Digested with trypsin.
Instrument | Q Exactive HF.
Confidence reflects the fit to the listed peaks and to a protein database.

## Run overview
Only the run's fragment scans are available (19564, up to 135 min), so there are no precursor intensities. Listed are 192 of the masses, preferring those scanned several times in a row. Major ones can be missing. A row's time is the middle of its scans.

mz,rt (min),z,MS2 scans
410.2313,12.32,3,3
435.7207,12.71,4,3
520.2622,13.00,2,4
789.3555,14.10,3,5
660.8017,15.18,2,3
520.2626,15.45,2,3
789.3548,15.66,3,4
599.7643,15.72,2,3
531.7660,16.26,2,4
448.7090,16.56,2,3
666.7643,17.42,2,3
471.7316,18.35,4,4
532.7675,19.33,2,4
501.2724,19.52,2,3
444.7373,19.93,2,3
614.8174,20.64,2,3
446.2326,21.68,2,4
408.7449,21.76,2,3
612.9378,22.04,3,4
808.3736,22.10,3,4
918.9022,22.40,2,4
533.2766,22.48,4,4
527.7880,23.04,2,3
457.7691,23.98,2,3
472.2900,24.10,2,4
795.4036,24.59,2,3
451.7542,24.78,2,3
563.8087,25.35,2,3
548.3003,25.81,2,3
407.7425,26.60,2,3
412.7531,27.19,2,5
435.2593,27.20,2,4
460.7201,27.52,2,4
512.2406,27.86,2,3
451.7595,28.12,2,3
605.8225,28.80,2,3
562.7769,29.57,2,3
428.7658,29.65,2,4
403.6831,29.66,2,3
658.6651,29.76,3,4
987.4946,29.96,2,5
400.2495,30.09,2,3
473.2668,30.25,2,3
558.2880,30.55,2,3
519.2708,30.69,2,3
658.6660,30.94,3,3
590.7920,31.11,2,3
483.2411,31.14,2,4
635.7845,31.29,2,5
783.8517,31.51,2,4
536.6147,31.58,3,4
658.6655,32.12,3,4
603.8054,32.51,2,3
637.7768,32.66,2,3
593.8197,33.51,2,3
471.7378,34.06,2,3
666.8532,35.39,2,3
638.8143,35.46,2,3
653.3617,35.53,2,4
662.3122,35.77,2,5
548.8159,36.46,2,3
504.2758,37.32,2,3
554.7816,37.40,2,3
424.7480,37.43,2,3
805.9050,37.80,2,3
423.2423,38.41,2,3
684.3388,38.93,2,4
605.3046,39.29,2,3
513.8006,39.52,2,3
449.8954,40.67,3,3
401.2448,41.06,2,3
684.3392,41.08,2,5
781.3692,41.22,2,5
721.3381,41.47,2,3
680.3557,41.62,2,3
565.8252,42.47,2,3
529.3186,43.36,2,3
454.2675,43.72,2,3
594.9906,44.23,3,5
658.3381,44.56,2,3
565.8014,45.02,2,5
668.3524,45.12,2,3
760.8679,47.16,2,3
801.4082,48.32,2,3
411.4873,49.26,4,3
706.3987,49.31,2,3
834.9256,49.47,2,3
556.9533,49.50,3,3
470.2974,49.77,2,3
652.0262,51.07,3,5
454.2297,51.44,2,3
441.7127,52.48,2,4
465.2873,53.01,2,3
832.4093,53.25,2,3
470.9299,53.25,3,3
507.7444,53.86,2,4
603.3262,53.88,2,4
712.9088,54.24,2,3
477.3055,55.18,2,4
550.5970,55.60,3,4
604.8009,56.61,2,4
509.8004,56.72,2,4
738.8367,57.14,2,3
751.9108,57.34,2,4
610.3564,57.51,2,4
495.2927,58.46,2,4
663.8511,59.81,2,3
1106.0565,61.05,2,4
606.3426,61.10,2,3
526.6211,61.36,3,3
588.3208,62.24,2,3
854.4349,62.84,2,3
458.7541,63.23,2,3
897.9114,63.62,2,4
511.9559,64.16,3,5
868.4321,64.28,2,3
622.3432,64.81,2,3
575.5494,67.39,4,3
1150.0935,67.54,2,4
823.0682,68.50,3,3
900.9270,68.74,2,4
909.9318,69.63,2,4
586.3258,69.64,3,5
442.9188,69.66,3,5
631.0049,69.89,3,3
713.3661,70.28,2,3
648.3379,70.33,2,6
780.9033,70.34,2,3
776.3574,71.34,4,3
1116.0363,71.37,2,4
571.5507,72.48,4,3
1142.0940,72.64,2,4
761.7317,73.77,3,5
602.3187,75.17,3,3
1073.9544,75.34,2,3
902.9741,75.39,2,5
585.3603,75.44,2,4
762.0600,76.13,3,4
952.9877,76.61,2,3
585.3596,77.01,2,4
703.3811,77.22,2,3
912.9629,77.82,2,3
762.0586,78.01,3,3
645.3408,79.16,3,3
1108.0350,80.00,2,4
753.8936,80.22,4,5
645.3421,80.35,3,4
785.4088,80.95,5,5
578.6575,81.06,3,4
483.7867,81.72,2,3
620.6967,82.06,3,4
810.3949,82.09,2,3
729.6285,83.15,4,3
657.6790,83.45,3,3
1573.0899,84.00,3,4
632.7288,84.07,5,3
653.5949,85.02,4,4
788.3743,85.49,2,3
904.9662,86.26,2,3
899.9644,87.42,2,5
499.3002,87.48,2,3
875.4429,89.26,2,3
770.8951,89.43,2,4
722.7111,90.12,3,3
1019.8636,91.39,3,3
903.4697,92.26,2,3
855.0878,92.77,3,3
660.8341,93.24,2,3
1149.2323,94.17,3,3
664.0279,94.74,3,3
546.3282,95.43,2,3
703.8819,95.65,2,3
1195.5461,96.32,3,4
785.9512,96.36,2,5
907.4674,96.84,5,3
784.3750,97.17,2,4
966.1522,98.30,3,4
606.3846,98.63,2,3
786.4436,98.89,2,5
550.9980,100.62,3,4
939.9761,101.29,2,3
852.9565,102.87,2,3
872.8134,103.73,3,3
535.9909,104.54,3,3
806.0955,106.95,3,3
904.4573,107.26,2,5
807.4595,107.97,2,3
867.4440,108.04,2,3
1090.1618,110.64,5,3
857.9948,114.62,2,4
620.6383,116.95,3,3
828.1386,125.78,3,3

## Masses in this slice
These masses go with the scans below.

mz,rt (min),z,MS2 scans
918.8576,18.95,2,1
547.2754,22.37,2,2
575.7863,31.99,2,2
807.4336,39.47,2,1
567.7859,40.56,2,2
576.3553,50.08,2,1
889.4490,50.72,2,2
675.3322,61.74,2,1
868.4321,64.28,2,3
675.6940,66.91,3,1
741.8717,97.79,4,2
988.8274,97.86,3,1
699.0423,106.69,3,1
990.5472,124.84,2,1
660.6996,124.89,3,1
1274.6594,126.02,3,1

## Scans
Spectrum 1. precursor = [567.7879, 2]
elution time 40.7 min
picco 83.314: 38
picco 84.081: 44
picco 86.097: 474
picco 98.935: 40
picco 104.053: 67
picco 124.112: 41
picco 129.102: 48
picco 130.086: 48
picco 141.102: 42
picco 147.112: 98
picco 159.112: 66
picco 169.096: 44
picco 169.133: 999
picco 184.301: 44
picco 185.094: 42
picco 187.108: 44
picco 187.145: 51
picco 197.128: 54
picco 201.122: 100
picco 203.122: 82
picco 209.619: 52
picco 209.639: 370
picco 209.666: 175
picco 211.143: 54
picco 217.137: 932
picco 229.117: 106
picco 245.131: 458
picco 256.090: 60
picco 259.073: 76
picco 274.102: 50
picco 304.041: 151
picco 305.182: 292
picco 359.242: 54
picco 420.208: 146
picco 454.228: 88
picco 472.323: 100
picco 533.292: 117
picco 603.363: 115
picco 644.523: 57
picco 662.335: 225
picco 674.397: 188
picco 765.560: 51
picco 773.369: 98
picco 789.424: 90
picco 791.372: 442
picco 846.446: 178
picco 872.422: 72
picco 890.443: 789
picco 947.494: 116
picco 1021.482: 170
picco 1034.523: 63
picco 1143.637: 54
ID: LMVEELDGTK (confident, 99%)
Fragment assignments: a2 at 217.137 | y8 at 890.443 | imm. L/I at 86.097 | b2 at 245.131 | y7 at 791.372 | y3 at 305.182 | y6 at 662.335 | y9 at 1021.482 | y4 at 420.208 | y5 at 533.292 | int VE at 229.117 | int VE-28 at 201.122 | y7-18 at 773.369 | y1 at 147.112 | imm. M at 104.053 | int DGT-18 at 256.090 | int DGT at 274.102 | y1-18 at 129.102 | y1-17 at 130.086 | imm. K-17 at 84.081

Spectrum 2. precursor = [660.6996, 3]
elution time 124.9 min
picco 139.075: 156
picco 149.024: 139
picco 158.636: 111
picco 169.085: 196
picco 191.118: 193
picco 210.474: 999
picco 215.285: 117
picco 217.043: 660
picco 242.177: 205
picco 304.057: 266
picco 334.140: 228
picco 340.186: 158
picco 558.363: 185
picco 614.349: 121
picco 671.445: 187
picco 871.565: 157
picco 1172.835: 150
ID: AFDAFAPELFSLIGQIIK (possible, 60%)
Fragment assignments: b3 at 334.140 | a2 at 191.118 | y6 at 671.445 | y5 at 558.363 | int PEL at 340.186 | y8 at 871.565

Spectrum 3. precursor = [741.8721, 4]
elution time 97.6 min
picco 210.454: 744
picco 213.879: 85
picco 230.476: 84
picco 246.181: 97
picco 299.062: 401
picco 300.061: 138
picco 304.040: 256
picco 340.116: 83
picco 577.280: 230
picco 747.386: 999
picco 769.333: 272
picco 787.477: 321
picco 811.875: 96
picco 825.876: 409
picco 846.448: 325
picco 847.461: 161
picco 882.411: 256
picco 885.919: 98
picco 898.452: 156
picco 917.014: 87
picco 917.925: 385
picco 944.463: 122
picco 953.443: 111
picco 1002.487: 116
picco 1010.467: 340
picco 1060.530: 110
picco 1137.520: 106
ID: TVSEHDM[Oxidation]DQLLHDILAAGGVVGLDSEVK (probable, 90%)
Fragment assignments: y7 at 747.386 | b14^2 at 825.876 | b16^2 at 917.925 | b19^2 at 1010.467 | y8 at 846.448 | b13^2 at 769.333 | b15^2 at 882.411 | y5 at 577.280 | b17-18^2 at 944.463 | b17^2 at 953.443 | y2 at 246.181

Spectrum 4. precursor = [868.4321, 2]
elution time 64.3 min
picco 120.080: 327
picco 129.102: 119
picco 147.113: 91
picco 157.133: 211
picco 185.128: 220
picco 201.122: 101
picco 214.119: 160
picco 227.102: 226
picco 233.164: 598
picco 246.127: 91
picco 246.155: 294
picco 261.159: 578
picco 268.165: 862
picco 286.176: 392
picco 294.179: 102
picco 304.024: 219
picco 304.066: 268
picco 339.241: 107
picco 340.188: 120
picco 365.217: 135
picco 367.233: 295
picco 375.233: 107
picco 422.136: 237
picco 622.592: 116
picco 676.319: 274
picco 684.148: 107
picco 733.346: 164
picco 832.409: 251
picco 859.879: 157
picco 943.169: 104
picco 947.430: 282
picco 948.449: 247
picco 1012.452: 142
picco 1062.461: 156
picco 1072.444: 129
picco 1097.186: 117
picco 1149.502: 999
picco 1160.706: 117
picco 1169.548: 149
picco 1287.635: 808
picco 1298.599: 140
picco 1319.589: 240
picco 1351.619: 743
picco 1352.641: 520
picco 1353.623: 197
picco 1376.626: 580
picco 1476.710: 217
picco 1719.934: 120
ID: LFVGGISDDVNDESLR (confident, 99%)
Fragment assignments: y10 at 1149.502 | a2 at 233.164 | y13 at 1376.626 | b2 at 261.159 | imm. F at 120.080 | y8 at 947.430 | y7 at 832.409 | y12 at 1319.589 | y6 at 733.346 | int VGG at 214.119 | y9 at 1062.461 | y3 at 375.233

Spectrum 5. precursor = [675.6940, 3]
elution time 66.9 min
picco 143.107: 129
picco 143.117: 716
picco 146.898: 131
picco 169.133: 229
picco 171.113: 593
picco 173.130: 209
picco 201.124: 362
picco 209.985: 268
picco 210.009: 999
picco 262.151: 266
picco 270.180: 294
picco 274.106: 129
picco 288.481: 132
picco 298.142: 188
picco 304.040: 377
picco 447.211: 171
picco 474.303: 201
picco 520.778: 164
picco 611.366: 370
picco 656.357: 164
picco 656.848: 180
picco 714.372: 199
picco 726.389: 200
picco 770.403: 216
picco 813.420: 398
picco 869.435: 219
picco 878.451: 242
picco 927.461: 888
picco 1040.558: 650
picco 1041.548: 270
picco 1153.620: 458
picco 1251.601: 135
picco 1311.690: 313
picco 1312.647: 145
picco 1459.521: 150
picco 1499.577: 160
ID: AVVTDLDGTLLNSDHLVSR (confident, 99%)
Fragment assignments: y8 at 927.461 | a2 at 143.117 | y9 at 1040.558 | b2 at 171.113 | y10 at 1153.620 | y7 at 813.420 | y5 at 611.366 | int VT at 201.124 | y12 at 1311.690 | b3 at 270.180 | y2 at 262.151 | y16^2 at 878.451 | y16-18^2 at 869.435 | y14^2 at 770.403 | int VT-28 at 173.130 | y4 at 474.303 | y6 at 726.389 | b7 at 714.372 | y12^2 at 656.357 | y9^2 at 520.778

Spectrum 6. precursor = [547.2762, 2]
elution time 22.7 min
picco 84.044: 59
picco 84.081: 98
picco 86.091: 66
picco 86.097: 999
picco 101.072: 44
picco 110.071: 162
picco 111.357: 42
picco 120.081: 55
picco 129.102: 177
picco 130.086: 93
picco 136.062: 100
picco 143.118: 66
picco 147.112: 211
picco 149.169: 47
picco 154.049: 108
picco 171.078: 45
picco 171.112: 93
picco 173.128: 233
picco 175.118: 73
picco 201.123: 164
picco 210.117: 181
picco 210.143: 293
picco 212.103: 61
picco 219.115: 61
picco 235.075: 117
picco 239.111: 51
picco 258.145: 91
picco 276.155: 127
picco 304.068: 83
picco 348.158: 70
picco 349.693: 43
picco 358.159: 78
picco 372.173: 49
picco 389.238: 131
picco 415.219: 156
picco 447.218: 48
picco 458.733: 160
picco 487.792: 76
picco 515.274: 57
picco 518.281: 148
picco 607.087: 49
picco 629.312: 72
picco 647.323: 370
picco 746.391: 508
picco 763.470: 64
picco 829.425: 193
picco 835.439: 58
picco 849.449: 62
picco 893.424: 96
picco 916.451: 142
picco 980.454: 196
ID: LSM[Oxidation]VEEIEK (confident, 99%)
Fragment assignments: imm. L/I at 86.097 | y6 at 746.391 | y5 at 647.323 | a2 at 173.128 | y1 at 147.112 | y8 at 980.454 | y7-64 at 829.425 | y1-18 at 129.102 | b2 at 201.123 | y4 at 518.281 | y3 at 389.238 | y2 at 276.155 | int SM[Oxidation] at 235.075 | imm. K-17 at 84.081 | y7 at 893.424 | y1-17 at 130.086 | y2-18 at 258.145 | int VEE at 358.159 | y5-18 at 629.312 | b3 at 348.158 | imm. E-18 at 84.044 | precursor-64^2 at 515.274 | int EEI at 372.173

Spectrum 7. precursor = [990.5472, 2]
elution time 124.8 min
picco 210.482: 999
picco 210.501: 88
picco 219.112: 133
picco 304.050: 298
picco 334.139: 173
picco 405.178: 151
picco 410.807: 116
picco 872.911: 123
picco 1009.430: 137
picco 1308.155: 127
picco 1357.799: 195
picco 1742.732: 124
ID: AFDAFAPELFSLIGQIIK (possible, 60%)
Fragment assignments: y12 at 1357.799 | b3 at 334.139 | b4 at 405.178 | b2 at 219.112

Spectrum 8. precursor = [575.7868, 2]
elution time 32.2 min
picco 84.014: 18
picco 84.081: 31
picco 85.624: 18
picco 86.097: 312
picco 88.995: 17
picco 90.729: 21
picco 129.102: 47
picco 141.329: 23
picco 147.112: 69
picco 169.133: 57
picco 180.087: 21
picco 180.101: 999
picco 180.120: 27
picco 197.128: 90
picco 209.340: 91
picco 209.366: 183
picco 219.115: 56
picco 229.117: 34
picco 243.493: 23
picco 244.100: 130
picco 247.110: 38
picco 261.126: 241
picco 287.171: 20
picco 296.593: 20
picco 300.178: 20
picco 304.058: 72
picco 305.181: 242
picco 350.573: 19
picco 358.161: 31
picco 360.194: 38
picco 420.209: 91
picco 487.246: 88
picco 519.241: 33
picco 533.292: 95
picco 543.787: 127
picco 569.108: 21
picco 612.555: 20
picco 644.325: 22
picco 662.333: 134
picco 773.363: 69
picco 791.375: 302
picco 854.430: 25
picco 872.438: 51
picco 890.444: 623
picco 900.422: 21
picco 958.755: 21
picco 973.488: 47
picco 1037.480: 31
Relative to scan 1, this peptide measures about 16.00 Da heavier. Shared peaks include scan 1's y1, y3, y4, y5, y6, y7 and y8. Moved by the same mass: scan 1's b2 to 261.126, y9 to 1037.480.
ID: LM[Oxidation]VEELDGTK (confident, 99%)
Fragment assignments: y8 at 890.444 | imm. L/I at 86.097 | y7 at 791.375 | y3 at 305.181 | b2 at 261.126 | y6 at 662.333 | precursor-64^2 at 543.787 | y5 at 533.292 | y4 at 420.209 | b2-64 at 197.128 | y9-64^2 at 487.246 | y1 at 147.112 | y7-18 at 773.363 | int M[Oxidation]V-28 at 219.115 | y8-18 at 872.438 | y9-64 at 973.488 | y1-18 at 129.102 | b3 at 360.194 | int M[Oxidation]V at 247.110 | int VE at 229.117 | y9^2 at 519.241 | int VEE at 358.161 | imm. K-17 at 84.081 | y9 at 1037.480 | y6-18 at 644.325 | y3-18 at 287.171

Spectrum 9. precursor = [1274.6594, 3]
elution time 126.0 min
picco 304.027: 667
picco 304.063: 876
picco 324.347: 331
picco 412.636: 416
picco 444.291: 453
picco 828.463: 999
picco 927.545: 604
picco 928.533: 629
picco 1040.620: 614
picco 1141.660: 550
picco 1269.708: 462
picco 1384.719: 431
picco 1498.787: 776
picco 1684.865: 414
ID: SIDGAVEQISQVGASAAEGLQQALNDGATLVNQAAGLVR (possible, 60%)
Fragment assignments: y8 at 828.463 | y15 at 1498.787 | y10 at 1040.620 | y11 at 1141.660 | y13 at 1269.708 | y4 at 444.291

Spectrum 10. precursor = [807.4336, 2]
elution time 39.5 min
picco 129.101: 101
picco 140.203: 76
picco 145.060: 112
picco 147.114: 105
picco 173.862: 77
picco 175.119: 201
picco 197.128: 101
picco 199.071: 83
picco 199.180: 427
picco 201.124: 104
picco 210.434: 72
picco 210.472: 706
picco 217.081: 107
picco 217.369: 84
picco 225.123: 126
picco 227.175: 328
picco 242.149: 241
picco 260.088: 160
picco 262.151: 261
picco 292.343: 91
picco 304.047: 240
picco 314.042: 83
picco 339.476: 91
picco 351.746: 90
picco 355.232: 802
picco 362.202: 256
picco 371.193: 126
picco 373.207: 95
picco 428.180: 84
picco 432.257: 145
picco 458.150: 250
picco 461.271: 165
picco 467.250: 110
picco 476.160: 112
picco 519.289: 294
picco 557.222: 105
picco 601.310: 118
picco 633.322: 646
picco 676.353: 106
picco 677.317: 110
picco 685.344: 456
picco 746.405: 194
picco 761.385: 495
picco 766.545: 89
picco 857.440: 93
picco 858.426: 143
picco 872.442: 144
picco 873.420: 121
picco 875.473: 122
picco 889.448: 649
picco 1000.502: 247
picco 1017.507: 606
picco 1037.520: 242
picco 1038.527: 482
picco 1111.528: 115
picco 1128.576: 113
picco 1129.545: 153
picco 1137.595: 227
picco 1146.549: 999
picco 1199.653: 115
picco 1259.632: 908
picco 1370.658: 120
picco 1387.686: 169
ID: LLQLEQQQNSGLSR (confident, 99%)
Fragment assignments: y10 at 1146.549 | y11 at 1259.632 | b3 at 355.232 | y8 at 889.448 | y6 at 633.322 | y9 at 1017.507 | y7 at 761.385 | y12-18^2 at 685.344 | a2 at 199.180 | b2 at 227.175 | y5 at 519.289 | y2 at 262.151 | int LQ at 242.149 | y1 at 175.119 | y12 at 1387.686 | y4 at 432.257 | int QLE at 371.193 | y12-17 at 1370.658 | int LS at 201.124
Probable co-eluting peptide: SGDSEVYQLGDVSQK (2+, m/z 806.38): b2 at 145.060 | y1 at 147.114 | b3 at 260.088 | y3 at 362.202 | y4 at 461.271 | b5 at 476.160 | y7 at 746.405 | y9 at 1037.520

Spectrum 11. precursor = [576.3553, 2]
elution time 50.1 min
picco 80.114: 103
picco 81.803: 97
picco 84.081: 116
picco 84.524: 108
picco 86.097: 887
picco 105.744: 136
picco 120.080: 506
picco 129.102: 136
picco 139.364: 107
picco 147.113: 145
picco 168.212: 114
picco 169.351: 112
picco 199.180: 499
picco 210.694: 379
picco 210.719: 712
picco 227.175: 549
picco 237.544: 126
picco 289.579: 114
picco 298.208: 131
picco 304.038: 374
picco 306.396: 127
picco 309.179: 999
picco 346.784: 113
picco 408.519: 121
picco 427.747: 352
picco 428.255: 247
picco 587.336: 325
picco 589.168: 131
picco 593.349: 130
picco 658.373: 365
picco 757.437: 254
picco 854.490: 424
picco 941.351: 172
ID: LLAPVAPTLEK (confident, 99%)
Fragment assignments: imm. L/I at 86.097 | b2 at 227.175 | a2 at 199.180 | y8 at 854.490 | y6 at 658.373 | y8^2 at 427.747 | y5 at 587.336 | y7 at 757.437 | y1 at 147.113 | y1-18 at 129.102 | b3 at 298.208 | imm. K-17 at 84.081

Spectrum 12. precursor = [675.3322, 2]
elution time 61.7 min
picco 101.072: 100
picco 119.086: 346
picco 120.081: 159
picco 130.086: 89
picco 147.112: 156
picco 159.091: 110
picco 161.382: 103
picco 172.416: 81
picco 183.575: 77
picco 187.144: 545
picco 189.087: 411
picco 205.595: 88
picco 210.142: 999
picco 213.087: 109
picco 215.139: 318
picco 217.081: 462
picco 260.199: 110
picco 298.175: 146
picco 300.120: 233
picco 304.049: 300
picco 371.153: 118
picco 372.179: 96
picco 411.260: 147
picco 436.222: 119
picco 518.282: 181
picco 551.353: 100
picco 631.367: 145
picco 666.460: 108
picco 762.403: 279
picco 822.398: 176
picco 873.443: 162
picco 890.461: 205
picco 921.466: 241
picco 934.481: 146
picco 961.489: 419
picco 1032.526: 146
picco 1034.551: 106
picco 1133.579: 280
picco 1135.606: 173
ID: SETAAQMLEEIK (confident, 99%)
Fragment assignments: b2 at 217.081 | y8 at 961.489 | a2 at 189.087 | y10 at 1133.579 | y6 at 762.403 | b3-18 at 300.120 | y7 at 890.461 | y4 at 518.282 | y7-17 at 873.443 | y1 at 147.112 | y9 at 1032.526 | y5 at 631.367 | b4-18 at 371.153 | y2 at 260.199 | imm. Q at 101.072 | y1-17 at 130.086
Probable co-eluting peptide: TLTIVDTGIGMTK (2+, m/z 675.37): b2 at 215.139 | y4 at 436.222 | y8 at 822.398 | y9 at 921.466 | y10 at 1034.551 | y11 at 1135.606

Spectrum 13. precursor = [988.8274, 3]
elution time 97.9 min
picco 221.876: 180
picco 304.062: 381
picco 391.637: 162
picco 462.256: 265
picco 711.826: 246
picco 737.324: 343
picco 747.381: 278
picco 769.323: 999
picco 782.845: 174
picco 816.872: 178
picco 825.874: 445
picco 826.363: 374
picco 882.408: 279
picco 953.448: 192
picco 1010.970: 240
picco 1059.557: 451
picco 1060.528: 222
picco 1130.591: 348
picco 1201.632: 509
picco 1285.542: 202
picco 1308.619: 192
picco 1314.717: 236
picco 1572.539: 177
The same neutral mass as scan 3, at another charge and at about the same time. Shared peaks include that scan's b13^2, b14^2, b15^2, b17^2 and y7.
ID: TVSEHDM[Oxidation]DQLLHDILAAGGVVGLDSEVK (probable, 90%)
Fragment assignments: b13^2 at 769.323 | y13 at 1201.632 | y11 at 1059.557 | b14^2 at 825.874 | y12 at 1130.591 | b15^2 at 882.408 | y7 at 747.381 | y4 at 462.256 | y14 at 1314.717 | b17^2 at 953.448 | b14-18^2 at 816.872

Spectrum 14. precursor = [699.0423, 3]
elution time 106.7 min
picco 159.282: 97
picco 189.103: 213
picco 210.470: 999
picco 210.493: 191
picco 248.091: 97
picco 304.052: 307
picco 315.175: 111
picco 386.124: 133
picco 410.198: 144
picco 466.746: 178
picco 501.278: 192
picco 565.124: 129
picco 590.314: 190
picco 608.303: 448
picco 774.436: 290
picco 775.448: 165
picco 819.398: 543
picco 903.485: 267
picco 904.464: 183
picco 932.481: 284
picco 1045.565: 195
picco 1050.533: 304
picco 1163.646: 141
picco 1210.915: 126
ID: HEIVEPNLLFEALSNLEK (probable, 90%)
Fragment assignments: b7 at 819.398 | b5 at 608.303 | y9 at 1050.533 | y7 at 774.436 | b8 at 932.481 | y8 at 903.485 | b9 at 1045.565 | y5 at 590.314 | b8^2 at 466.746 | b7^2 at 410.198

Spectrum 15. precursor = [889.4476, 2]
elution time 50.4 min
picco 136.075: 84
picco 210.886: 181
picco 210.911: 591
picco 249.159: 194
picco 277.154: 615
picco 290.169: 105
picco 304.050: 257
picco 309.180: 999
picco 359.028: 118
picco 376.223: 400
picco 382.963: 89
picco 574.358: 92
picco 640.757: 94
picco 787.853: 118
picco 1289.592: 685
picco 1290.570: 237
ID: LYVIPEQEASVTEGDK (possible, 60%)
Fragment assignments: y12 at 1289.592 | b2 at 277.154 | b3 at 376.223 | a2 at 249.159 | imm. Y at 136.075

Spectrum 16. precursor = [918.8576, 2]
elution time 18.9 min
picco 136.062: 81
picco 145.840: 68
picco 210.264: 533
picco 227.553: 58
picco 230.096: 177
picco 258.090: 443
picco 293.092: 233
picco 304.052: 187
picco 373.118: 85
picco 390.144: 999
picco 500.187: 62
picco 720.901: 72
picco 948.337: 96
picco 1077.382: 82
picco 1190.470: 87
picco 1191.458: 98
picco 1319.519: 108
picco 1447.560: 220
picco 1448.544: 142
ID: KEEDDTDDEIEQPC[Carbamidomethyl]N (probable, 90%)
Fragment assignments: y3 at 390.144 | int PC[Carbamidomethyl] at 258.090 | y2 at 293.092 | b12 at 1447.560 | int PC[Carbamidomethyl]-28 at 230.096 | b11 at 1319.519 | b8 at 948.337 | b10 at 1190.470 | y3-17 at 373.118 | b9 at 1077.382

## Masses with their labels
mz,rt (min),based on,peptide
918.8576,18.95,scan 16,KEEDDTDDEIEQPC[Carbamidomethyl]N
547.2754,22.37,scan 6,LSM[Oxidation]VEEIEK
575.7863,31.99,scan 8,LM[Oxidation]VEELDGTK
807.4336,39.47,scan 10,LLQLEQQQNSGLSR
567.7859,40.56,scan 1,LMVEELDGTK
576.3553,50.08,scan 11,LLAPVAPTLEK
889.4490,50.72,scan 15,LYVIPEQEASVTEGDK (uncertain)
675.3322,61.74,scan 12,SETAAQMLEEIK
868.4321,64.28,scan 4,LFVGGISDDVNDESLR
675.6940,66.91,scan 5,AVVTDLDGTLLNSDHLVSR
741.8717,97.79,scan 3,TVSEHDM[Oxidation]DQLLHDILAAGGVVGLDSEVK
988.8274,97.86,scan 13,TVSEHDM[Oxidation]DQLLHDILAAGGVVGLDSEVK
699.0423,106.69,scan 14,HEIVEPNLLFEALSNLEK
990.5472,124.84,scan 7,AFDAFAPELFSLIGQIIK (uncertain)
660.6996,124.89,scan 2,AFDAFAPELFSLIGQIIK (uncertain)
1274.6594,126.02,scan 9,SIDGAVEQISQVGASAAEGLQQALNDGATLVNQAAGLVR (uncertain)